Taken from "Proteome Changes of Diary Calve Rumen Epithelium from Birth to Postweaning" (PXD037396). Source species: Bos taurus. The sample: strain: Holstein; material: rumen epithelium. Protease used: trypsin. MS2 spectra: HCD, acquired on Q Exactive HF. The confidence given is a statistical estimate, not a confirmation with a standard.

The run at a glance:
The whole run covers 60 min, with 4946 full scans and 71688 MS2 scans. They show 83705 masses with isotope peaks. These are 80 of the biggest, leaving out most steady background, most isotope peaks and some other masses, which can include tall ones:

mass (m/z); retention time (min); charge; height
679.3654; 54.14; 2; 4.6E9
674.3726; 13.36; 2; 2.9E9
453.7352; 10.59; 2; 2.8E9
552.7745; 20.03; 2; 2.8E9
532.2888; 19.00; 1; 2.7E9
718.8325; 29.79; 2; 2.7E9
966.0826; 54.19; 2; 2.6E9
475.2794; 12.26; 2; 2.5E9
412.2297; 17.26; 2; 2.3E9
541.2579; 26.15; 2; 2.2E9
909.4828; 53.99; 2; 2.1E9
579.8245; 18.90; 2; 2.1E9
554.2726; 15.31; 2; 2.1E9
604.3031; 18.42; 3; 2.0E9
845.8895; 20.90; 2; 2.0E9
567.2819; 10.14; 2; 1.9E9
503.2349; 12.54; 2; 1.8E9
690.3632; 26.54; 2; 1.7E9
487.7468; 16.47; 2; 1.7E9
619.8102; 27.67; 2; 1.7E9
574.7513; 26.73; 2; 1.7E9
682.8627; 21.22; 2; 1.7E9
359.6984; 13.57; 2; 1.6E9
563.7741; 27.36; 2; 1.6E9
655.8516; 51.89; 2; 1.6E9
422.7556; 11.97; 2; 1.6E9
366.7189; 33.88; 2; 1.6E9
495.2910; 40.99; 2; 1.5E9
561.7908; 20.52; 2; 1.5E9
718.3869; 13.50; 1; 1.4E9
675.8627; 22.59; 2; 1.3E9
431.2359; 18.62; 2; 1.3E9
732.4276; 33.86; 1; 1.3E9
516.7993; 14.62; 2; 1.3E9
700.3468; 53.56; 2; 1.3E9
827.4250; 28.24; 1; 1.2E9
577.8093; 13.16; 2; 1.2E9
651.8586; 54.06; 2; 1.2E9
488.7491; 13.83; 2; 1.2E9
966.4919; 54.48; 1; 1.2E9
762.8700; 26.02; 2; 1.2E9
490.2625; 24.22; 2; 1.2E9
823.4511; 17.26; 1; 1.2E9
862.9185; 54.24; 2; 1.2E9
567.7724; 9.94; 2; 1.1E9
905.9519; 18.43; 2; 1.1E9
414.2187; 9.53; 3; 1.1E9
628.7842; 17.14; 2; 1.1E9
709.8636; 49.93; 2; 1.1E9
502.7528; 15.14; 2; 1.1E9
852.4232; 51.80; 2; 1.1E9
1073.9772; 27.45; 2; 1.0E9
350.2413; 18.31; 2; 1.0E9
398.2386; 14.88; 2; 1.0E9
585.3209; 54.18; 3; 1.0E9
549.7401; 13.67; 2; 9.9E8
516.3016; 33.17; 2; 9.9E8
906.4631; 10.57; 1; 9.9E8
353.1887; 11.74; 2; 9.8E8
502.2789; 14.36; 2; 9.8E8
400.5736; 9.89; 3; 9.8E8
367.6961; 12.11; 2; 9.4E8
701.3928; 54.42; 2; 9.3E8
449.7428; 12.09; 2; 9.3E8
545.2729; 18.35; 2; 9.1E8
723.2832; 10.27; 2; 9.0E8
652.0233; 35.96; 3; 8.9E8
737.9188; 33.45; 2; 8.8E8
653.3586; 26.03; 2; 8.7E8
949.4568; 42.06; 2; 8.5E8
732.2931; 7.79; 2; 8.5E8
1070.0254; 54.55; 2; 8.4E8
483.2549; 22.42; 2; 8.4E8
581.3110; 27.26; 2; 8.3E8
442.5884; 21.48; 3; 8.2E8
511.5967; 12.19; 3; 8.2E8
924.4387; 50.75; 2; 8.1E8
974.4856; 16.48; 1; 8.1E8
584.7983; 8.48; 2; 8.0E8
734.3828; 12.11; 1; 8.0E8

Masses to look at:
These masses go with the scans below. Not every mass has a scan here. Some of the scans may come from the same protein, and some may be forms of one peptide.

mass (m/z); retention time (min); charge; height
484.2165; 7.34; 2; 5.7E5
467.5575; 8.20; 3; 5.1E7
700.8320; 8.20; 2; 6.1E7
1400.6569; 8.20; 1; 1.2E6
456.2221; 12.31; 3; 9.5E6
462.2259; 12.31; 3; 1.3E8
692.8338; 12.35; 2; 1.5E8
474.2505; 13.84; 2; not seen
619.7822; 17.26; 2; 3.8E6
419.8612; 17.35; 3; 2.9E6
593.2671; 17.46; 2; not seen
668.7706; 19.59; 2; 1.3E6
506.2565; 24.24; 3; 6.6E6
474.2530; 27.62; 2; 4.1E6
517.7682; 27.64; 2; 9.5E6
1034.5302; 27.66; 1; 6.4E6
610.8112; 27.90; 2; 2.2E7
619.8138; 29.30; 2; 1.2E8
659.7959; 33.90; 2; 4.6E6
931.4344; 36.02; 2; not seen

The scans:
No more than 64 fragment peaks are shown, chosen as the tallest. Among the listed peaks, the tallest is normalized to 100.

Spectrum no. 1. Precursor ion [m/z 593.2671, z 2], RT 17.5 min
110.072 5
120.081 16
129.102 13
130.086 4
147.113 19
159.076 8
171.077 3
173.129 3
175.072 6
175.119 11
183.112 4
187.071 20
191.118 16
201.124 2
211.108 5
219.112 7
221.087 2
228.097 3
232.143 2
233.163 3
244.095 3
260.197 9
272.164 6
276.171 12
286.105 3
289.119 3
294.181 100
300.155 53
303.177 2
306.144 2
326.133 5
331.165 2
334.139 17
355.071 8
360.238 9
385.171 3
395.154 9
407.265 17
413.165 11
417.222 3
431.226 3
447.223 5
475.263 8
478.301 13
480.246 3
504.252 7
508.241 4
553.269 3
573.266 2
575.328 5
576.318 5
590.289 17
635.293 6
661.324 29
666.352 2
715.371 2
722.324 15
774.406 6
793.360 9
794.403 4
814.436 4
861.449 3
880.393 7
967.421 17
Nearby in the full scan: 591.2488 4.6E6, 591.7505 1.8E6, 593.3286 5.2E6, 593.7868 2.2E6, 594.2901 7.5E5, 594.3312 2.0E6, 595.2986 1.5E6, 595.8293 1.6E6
Identified fragments: 967.421: y11; 191.118: a2; 120.081: imm(F); 722.324: y8; 175.119: y1; 793.360: y9; 504.252: y6; 219.112: b2; 880.393: y10; 635.293: y7; 417.222: y5; 232.143: y2; 303.177: y3; 306.144: b3
Peptide matches:
1) AFSSASMSGGAGR (99%)
From: KRT4 protein (KRT4, A4IFP2)

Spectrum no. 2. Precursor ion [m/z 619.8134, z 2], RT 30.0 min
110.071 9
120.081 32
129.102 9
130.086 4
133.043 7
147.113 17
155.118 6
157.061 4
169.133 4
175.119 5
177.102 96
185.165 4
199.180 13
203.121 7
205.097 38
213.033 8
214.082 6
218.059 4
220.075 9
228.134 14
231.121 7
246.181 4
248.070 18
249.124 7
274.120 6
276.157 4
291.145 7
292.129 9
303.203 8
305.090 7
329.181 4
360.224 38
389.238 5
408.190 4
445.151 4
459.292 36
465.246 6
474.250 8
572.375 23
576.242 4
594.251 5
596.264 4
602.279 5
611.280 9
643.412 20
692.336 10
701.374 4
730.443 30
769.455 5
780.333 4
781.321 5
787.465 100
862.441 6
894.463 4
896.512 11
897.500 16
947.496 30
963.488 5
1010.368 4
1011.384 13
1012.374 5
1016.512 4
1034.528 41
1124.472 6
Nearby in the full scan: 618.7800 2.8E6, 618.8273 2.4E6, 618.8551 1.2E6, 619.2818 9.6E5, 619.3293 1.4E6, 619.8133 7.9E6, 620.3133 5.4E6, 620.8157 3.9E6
Identified fragments: 787.465: y9; 177.102: a2; 1034.528: y11; 360.224: y4; 205.097: b2; 459.292: y5; 120.081: imm(F); 730.443: y8; 947.496: y10; 572.375: y6; 643.412: y7; 248.070: int(SC[+57.0215]); 147.113: y1; 292.129: b3; 129.102: y1-18; 220.075: int(SC[+57.0215]-28); 474.250: y10^2; 303.203: y3; 133.043: imm(C(cam)); 305.090: int(SC[+57.0215]G); 274.120: b3-18; 465.246: y10-18^2; 769.455: y9-18; 218.059: int(C[+57.0215]G); 329.181: int(GSAI); 130.086: y1-17; 246.181: y2; 780.333: b8; 1016.512: y11-18
Peptide matches:
1) GFSC[+57.0215]GSAIVGGVK (99%)
From: KRT4 protein (KRT4, A4IFP2)

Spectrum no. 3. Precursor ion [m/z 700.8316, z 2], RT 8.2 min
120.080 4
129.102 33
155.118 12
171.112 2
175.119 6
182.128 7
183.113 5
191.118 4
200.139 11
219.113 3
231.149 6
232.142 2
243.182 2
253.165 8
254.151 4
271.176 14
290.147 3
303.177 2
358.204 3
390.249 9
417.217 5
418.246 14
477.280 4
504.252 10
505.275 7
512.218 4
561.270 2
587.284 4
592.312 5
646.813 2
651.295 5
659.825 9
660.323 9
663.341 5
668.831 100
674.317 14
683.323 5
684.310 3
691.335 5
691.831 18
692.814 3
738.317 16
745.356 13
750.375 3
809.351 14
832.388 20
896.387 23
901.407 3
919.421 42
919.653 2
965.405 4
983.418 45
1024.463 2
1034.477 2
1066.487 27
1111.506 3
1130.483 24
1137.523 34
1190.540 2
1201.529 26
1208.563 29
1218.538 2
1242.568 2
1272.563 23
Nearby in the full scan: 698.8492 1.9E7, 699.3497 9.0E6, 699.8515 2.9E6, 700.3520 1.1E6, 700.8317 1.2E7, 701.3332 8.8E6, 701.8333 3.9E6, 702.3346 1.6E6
Against scan 1, this peptide measures about 215.13 Da heavier. Recurring here: scan 1's y1, y2, y3, y5 and y6.
Identified fragments: 668.831: prec-64^2; 983.418: y11; 919.421: y11-64; 1137.523: y13-64; 1208.563: y14-64; 1066.487: y12-64; 1201.529: y13; 1130.483: y12; 896.387: y10; 1272.563: y14; 832.388: y10-64; 691.831: prec-18^2; 738.317: y8; 674.317: y8-64; 418.246: b4; 271.176: b3; 809.351: y9; 745.356: y9-64; 200.139: b2; 504.252: y6; 390.249: a4; 253.165: b3-18; 182.128: b2-18; 505.275: b5; 175.119: y1; 417.217: y5; 183.113: b2-17; 651.295: y7; 592.312: b6; 663.341: b7; 254.151: b3-17; 477.280: a5; 120.080: imm(F); 191.118: int(AF-28); 965.405: y11-18; 290.147: int(AAF); 750.375: b8; 219.113: int(AF); 243.182: a3; 232.142: y2; 303.177: y3
Peptide matches:
1) KAAFSSASM[+15.9949]SGGAGR (99%)
From: KRT4 protein (KRT4, A4IFP2)

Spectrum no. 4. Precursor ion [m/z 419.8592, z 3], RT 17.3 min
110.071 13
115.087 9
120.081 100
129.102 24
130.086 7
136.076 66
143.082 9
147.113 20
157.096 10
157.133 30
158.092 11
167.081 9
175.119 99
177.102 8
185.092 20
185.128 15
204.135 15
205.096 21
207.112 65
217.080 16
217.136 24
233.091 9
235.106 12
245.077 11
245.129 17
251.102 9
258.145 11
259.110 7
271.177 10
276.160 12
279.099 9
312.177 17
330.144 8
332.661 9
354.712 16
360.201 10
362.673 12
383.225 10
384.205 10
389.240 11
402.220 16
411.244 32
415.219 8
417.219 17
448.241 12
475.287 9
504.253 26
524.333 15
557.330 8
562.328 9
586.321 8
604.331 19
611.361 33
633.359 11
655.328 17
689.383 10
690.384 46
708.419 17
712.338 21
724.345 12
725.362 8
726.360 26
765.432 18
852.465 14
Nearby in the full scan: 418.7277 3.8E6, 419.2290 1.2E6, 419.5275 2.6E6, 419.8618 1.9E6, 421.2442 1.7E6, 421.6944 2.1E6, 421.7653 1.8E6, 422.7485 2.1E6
Identified fragments: 120.081: imm(F); 175.119: y1; 504.253: y6; 417.219: y5; 158.092: y1-17; 360.201: y4; 115.087: a2; 143.082: b2
Peptide matches:
1) AAFSSASMSGGAGR isolated at M+1 (70%)
From: KRT4 protein (KRT4, A4IFP2), if the peptide is right

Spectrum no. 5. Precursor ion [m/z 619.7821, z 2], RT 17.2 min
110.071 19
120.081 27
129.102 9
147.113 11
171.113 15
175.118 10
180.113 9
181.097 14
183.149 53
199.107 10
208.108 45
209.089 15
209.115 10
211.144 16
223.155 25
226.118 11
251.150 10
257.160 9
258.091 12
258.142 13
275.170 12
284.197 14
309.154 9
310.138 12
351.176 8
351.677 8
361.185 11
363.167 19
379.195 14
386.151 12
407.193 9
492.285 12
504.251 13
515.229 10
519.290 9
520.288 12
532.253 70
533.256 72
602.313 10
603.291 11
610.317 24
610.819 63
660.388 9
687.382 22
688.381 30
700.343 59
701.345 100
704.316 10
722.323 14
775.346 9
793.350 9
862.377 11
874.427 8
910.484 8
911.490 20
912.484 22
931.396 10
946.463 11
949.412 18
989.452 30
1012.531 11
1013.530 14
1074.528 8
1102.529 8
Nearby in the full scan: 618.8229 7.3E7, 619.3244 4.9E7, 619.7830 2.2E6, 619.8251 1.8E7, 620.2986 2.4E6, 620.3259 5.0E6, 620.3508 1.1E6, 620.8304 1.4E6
Identified fragments: 120.081: imm(F); 949.412: y11; 722.323: y8; 504.251: y6; 862.377: y10; 931.396: y11-18; 704.316: y8-18; 175.118: y1; 775.346: y9-18
Peptide matches:
1) AAFSS[-18.0106]ASMSGGAGR (30%)
2) AAFS[-18.0106]SASMSGGAGR (5%)
Positional isomers that this scan does not fully resolve.
From: KRT4 protein (KRT4, A4IFP2), if the peptide is right

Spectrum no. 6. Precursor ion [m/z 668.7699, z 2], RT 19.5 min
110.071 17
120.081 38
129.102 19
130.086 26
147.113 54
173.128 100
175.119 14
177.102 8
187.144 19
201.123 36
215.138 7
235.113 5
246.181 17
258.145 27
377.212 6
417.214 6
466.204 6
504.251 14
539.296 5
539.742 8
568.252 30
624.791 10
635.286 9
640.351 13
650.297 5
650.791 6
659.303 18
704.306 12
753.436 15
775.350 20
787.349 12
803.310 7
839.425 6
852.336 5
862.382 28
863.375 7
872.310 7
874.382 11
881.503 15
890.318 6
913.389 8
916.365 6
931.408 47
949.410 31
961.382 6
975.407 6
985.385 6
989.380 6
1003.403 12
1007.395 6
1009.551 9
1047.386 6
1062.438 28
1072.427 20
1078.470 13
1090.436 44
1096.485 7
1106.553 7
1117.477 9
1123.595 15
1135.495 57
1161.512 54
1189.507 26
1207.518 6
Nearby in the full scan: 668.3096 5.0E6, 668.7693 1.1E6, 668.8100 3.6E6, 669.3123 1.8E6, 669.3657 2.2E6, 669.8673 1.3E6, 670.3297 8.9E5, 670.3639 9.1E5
Against scan 1, the neutral mass is about 151.01 Da heavier. Recurring here: scan 1's y1, y5, y6 and y7.
Identified fragments: 120.081: imm(F); 949.410: y11-98; 862.382: y10-98; 775.350: y9-98; 175.119: y1; 504.251: y6; 704.306: y8-98; 635.286: y7; 1096.485: y12-98; 417.214: y5; 1047.386: y11
Peptide matches:
1) AAFSSAS[+79.9663]MSGGAGR (95%)
From: KRT4 protein (KRT4, A4IFP2)

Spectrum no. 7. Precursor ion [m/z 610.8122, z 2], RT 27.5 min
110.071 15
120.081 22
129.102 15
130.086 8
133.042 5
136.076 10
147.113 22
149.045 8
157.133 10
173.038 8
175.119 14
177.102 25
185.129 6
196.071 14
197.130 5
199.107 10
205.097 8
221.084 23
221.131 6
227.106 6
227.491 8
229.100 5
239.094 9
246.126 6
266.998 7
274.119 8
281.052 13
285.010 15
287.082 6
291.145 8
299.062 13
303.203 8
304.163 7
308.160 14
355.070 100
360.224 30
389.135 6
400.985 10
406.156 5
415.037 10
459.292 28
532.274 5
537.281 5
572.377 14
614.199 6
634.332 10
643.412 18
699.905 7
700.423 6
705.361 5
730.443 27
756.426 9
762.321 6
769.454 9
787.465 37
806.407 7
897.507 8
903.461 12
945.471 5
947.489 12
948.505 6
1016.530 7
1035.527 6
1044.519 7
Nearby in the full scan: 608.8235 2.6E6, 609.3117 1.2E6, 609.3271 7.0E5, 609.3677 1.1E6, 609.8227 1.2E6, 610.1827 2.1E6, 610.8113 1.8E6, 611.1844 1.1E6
Against scan 2, the neutral mass is about 18.00 Da lighter. Recurring here: scan 2's y3, y4, y5, y6, y7, y8, y9 and y10. Moved by the same mass: that scan's b3 to 274.119, b8 to 762.321, y11 to 1016.530.
Identified fragments: 787.465: y9; 360.224: y4; 459.292: y5; 730.443: y8; 177.102: a2; 147.113: y1; 120.081: imm(F); 643.412: y7; 129.102: y1-18; 572.377: y6; 947.489: y10; 769.454: y9-18; 130.086: y1-17; 274.119: b3; 303.203: y3; 205.097: b2; 1016.530: y11; 246.126: a3; 762.321: b8; 287.082: int(S[-18.0106]C[+57.0215]G); 133.042: imm(C(cam))
Peptide matches:
1) GFS[-18.0106]C[+57.0215]GSAIVGGVK (90%)
From: KRT4 protein (KRT4, A4IFP2)

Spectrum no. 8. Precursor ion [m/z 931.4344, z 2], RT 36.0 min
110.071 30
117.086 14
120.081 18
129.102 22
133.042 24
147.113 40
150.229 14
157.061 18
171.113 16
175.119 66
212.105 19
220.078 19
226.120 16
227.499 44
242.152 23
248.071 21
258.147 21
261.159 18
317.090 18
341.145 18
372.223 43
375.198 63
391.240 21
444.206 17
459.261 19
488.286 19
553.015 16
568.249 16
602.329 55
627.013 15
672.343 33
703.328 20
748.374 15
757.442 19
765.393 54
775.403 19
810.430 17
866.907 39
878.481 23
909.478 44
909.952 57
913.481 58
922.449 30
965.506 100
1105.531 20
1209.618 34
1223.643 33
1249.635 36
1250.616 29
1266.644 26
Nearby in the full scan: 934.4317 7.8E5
Identified fragments: 965.506: y9; 375.198: y4; 602.329: y6; 765.393: y7; 147.113: y1; 133.042: a1; 878.481: y8; 129.102: y1-18; 248.071: b2; 220.078: a2; 488.286: y5; 261.159: y2; 120.081: imm(F); 317.090: b3-18; 748.374: y7-17
Peptide matches:
1) C[+57.0215]SSGGFGSRSLYNLGGNK isolated at M+1 (99%)
From: KRT4 protein (KRT4, A4IFP2)

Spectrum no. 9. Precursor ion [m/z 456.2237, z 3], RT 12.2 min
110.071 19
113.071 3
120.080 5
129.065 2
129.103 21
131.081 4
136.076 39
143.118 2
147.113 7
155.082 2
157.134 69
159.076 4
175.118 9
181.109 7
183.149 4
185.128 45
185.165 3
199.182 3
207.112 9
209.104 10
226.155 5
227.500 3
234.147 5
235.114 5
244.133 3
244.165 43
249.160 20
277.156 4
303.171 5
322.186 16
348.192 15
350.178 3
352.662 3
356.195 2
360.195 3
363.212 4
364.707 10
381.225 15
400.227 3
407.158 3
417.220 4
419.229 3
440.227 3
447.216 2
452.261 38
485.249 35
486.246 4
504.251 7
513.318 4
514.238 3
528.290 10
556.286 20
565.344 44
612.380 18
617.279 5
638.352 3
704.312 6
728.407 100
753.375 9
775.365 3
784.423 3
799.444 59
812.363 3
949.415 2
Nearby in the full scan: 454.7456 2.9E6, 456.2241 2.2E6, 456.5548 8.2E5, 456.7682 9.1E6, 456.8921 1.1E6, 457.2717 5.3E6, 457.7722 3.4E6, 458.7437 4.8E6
Identified fragments: -
Peptide matches: no confident match

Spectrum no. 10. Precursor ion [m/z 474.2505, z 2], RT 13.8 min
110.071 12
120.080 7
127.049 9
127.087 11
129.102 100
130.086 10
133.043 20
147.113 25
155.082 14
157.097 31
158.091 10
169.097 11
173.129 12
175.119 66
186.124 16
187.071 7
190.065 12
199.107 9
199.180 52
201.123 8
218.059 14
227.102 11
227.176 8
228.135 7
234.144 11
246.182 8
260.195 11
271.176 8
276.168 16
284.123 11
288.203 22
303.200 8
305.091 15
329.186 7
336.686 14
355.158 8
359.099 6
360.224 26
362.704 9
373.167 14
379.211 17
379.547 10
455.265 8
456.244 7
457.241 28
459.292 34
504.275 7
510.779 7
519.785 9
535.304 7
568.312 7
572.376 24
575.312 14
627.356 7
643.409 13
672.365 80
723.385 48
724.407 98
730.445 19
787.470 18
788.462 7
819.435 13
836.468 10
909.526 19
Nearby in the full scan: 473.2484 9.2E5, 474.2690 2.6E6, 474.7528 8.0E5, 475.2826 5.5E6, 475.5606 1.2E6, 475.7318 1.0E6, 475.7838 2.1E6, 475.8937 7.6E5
Relative to scan 2, this peptide measures about 291.13 Da lighter. Recurring here: that scan's y2, y3, y4, y5, y6, y7, y8 and y9.
Identified fragments: 129.102: y1-18; 459.292: y5; 360.224: y4; 147.113: y1; 572.376: y6; 133.043: a1; 730.445: y8; 787.470: y9; 305.091: b3; 218.059: b2; 643.409: y7; 190.065: a2; 130.086: y1-17; 303.200: y3; 246.182: y2
Peptide matches:
1) C[+57.0215]GSAIVGGVK (99%)
From: KRT4 protein (KRT4, A4IFP2)

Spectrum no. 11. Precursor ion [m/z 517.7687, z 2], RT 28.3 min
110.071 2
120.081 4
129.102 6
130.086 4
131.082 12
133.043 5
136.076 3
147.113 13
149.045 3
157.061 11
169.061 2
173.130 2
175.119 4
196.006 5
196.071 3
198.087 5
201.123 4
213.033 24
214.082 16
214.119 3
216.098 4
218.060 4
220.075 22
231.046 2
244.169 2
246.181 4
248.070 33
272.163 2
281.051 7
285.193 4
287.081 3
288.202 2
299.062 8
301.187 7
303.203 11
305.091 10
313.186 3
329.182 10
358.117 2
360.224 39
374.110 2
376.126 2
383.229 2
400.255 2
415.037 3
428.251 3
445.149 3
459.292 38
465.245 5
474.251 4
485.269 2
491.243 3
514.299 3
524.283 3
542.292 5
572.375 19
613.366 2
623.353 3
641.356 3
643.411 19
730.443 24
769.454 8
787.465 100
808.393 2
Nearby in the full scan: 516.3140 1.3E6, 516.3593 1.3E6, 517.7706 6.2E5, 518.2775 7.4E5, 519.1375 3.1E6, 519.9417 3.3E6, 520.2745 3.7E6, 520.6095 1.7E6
Relative to scan 10, the neutral mass is about 87.04 Da heavier. Shared peaks include scan 10's y2, y3, y4, y5, y6, y7, y8 and y9. Moved by the same mass: scan 10's b2 to 305.091 (b3 here).
Identified fragments: 787.465: y9; 360.224: y4; 459.292: y5; 248.070: b2; 730.443: y8; 220.075: a2; 572.375: y6; 643.411: y7; 147.113: y1; 303.203: y3; 329.182: int(GSAI); 305.091: b3; 769.454: y9-18; 129.102: y1-18; 133.043: imm(C(cam)); 198.087: int(GSA-18); 465.245: y10-18^2; 285.193: y3-18; 474.251: y10^2; 218.060: int(C[+57.0215]G); 130.086: y1-17; 216.098: int(GSA); 246.181: y2; 287.081: b3-18; 214.119: int(VGG); 313.186: int(VGGV); 445.149: b5-18; 272.163: int(SAI); 376.126: int(C[+57.0215]GSA); 374.110: b4-18
Peptide matches:
1) SC[+57.0215]GSAIVGGVK (99%)
From: KRT4 protein (KRT4, A4IFP2)

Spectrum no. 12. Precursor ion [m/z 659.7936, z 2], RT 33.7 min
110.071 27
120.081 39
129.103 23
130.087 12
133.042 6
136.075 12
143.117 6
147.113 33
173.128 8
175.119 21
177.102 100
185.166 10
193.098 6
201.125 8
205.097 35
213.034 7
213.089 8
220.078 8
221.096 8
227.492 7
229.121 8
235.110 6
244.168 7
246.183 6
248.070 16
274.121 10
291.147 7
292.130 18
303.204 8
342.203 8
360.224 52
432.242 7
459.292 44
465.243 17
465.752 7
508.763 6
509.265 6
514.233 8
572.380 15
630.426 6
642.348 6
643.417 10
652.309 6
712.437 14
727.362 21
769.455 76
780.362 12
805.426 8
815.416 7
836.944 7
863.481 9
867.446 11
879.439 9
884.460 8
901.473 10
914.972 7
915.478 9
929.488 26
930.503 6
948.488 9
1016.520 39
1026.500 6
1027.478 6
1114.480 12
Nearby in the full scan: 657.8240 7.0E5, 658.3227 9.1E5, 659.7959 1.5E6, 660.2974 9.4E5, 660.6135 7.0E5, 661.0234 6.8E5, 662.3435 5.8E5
Against scan 2, this peptide measures about 79.96 Da heavier. Recurring here: that scan's b3, y1, y2, y3, y4, y5, y6 and y7. Moved by the same mass, divided by the ion's charge: scan 2's y10 to 1027.478, y10^2 to 514.233, y11 to 1114.480.
Identified fragments: 177.102: a2; 769.455: y9-98; 360.224: y4; 459.292: y5; 1016.520: y11-98; 120.081: imm(F); 205.097: b2; 147.113: y1; 929.488: y10-98; 129.103: y1-18; 292.130: b3; 465.243: y10-98^2; 248.070: int(SC[+57.0215]); 572.380: y6; 712.437: y8-98; 130.087: y1-17; 1114.480: y11; 867.446: y9; 643.417: y7; 274.121: b3-18; 220.078: int(SC[+57.0215]-28); 514.233: y10^2; 303.204: y3; 133.042: imm(C(cam)); 235.110: int(FS); 246.183: y2; 1027.478: y10; 509.265: y11-98^2 M+1; 508.763: y11-98^2
Peptide matches:
1) GFSC[+57.0215]GS[+79.9663]AIVGGVK (99%)
From: KRT4 protein (KRT4, A4IFP2)

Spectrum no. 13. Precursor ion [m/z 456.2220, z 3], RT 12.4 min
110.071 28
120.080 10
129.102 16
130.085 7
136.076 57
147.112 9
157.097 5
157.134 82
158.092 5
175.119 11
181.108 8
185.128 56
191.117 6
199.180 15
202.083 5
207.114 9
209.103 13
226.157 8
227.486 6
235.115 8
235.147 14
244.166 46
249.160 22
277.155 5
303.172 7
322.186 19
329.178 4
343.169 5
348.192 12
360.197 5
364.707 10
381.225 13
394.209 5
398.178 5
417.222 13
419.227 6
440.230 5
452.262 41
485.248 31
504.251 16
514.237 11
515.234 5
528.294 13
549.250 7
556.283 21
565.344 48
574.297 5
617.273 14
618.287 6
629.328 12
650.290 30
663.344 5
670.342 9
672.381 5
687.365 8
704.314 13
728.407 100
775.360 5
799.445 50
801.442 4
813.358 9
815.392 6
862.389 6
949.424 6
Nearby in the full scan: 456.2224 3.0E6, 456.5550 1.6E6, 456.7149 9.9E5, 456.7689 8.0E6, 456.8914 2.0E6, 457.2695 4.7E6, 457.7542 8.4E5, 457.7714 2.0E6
Identified fragments: -
Peptide matches: unknown

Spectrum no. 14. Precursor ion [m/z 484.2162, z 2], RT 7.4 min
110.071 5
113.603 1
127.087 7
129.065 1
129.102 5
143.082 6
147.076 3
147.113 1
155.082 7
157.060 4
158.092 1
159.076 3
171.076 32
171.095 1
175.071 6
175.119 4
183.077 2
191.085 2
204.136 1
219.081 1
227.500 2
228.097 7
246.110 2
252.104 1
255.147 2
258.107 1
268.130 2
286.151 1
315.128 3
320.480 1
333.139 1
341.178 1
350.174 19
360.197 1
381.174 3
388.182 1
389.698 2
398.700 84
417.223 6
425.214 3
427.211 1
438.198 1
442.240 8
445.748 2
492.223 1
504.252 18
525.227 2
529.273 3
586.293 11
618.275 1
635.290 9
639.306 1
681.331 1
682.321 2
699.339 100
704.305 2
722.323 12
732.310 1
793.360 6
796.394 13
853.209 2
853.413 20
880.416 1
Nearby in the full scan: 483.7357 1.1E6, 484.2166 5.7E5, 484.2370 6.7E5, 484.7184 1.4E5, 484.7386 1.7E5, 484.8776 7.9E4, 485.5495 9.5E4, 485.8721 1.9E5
Compared with scan 1, this peptide measures about 218.10 Da lighter. Shared peaks include that scan's y1, y5, y6, y7, y8 and y9.
Identified fragments: 504.252: y6; 722.323: y8; 635.290: y7; 228.097: b3-18; 175.071: b2; 793.360: y9; 417.223: y5; 157.060: b2-18; 175.119: y1; 147.076: a2; 315.128: b4-18; 246.110: b3; 704.305: y8-18; 333.139: b4; 360.197: y4; 158.092: y1-17; 286.151: y3-17; 388.182: y9-18^2
Peptide matches:
1) SSASMSGGAGR (99%)
From: KRT4 protein (KRT4, A4IFP2)

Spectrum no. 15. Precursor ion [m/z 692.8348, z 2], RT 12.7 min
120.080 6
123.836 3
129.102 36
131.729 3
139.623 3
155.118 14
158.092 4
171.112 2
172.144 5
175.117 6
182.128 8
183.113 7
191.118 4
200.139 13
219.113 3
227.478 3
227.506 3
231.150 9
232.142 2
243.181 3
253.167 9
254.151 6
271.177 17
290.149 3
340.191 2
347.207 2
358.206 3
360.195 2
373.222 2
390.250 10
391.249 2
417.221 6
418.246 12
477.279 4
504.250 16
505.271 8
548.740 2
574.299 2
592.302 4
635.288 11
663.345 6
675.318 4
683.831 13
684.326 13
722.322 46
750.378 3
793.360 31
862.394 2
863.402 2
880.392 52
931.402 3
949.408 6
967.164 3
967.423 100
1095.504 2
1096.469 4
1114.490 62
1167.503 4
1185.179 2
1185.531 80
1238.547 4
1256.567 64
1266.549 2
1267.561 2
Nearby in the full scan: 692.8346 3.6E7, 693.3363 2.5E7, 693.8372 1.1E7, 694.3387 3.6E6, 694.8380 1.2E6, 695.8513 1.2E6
Compared with scan 3, the neutral mass is about 15.99 Da lighter. The peaks in common include scan 3's b5, b6, b7, b8, y1, y2, y5 and y6. Moved by the same mass: scan 3's y7 to 635.288, y8 to 722.322, y9 to 793.360, y10 to 880.392, y11 to 967.423.
Identified fragments: 967.423: y11; 1185.531: y13; 1256.567: y14; 1114.490: y12; 880.392: y10; 722.322: y8; 793.360: y9; 271.177: b3; 504.250: y6; 200.139: b2; 684.326: prec-17^2; 683.831: prec-18^2; 418.246: b4; 635.288: y7; 390.250: a4; 253.167: b3-18; 182.128: b2-18; 505.271: b5; 183.113: b2-17; 663.345: b7; 949.408: y11-18; 417.221: y5; 175.117: y1; 120.080: imm(F); 254.151: b3-17; 172.144: a2; 191.118: int(AF-28); 1096.469: y12-18; 1167.503: y13-18; 477.279: a5; 158.092: y1-17; 592.302: b6; 1238.547: y14-18; 243.181: a3; 750.378: b8; 290.149: int(AAF); 219.113: int(AF); 863.402: b9-18; 548.740: y12-18^2; 232.142: y2; 574.299: b6-18; 360.195: y4
Peptide matches:
1) KAAFSSASMSGGAGR (99%)
From: KRT4 protein (KRT4, A4IFP2)

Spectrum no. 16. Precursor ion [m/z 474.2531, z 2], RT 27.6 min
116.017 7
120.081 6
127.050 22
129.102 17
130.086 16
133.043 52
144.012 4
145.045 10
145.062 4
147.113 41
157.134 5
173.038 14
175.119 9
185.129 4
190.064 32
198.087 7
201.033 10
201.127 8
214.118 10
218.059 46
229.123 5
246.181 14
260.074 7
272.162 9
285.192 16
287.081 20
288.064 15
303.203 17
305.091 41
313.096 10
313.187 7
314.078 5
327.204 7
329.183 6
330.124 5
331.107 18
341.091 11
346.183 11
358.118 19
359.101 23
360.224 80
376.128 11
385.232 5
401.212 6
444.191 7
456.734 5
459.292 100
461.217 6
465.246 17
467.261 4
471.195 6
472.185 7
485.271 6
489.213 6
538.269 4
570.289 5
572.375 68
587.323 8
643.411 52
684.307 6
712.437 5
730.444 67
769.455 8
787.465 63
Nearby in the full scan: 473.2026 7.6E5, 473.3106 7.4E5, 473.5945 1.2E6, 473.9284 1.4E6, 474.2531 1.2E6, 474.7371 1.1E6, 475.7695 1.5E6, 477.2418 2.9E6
The same precursor as scan 10, but 14 min later. The peaks in common include scan 10's y2, y3, y4, y5, y6, y7, y8 and y9.
Identified fragments: 459.292: y5; 360.224: y4; 572.375: y6; 730.444: y8; 787.465: y9; 133.043: a1; 643.411: y7; 218.059: b2; 305.091: b3; 147.113: y1; 190.064: a2; 127.050: int(GS-18); 287.081: b3-18; 358.118: b4-18; 303.203: y3; 129.102: y1-18; 465.246: prec-18^2; 285.192: y3-18; 130.086: y1-17; 246.181: y2; 376.128: b4; 214.118: int(VGG); 272.162: int(SAI); 769.455: y9-18; 327.204: int(IVGG); 313.187: int(VGGV); 461.217: a5; 329.183: int(GSAI); 684.307: b8-18; 489.213: b5; 157.134: int(AI-28); 385.232: y9-18^2; 712.437: y8-18; 145.062: int(GS); 185.129: int(AI)
Peptide matches:
1) C[+57.0215]GSAIVGGVK (99%)
From: KRT4 protein (KRT4, A4IFP2)

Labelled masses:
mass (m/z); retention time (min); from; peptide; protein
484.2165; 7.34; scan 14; SSASMSGGAGR; KRT4
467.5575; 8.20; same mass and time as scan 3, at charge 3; KAAFSSASM[+15.9949]SGGAGR; KRT4
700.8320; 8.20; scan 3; KAAFSSASM[+15.9949]SGGAGR; KRT4
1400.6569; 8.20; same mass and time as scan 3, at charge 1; KAAFSSASM[+15.9949]SGGAGR; KRT4
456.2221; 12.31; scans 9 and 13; unlabelled; -
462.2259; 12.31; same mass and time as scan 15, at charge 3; KAAFSSASMSGGAGR; KRT4
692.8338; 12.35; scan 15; KAAFSSASMSGGAGR; KRT4
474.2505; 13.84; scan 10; C[+57.0215]GSAIVGGVK; KRT4
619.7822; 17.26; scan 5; AAFSS[-18.0106]ASMSGGAGR (only a guess); KRT4, if the peptide is right
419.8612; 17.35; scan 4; AAFSSASMSGGAGR isolated at M+1 (uncertain); KRT4, if the peptide is right
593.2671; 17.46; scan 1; AFSSASMSGGAGR; KRT4
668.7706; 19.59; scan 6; AAFSSAS[+79.9663]MSGGAGR; KRT4
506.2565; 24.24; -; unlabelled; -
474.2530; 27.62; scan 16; C[+57.0215]GSAIVGGVK; KRT4
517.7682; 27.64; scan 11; SC[+57.0215]GSAIVGGVK; KRT4
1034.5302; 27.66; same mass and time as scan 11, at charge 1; SC[+57.0215]GSAIVGGVK; KRT4
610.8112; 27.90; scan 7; GFS[-18.0106]C[+57.0215]GSAIVGGVK; KRT4
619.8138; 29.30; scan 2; GFSC[+57.0215]GSAIVGGVK; KRT4
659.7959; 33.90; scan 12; GFSC[+57.0215]GS[+79.9663]AIVGGVK; KRT4
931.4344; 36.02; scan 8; C[+57.0215]SSGGFGSRSLYNLGGNK isolated at M+1; KRT4

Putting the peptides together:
- Scans 1, 2, 3, 6, 7, 8, 10, 11, 12, 14, 15 and 16: 8 peptides of KRT4 protein (KRT4, A4IFP2). These scans cover residues 14-59 of its 549 residues. Scans 4 and 5 may belong here too.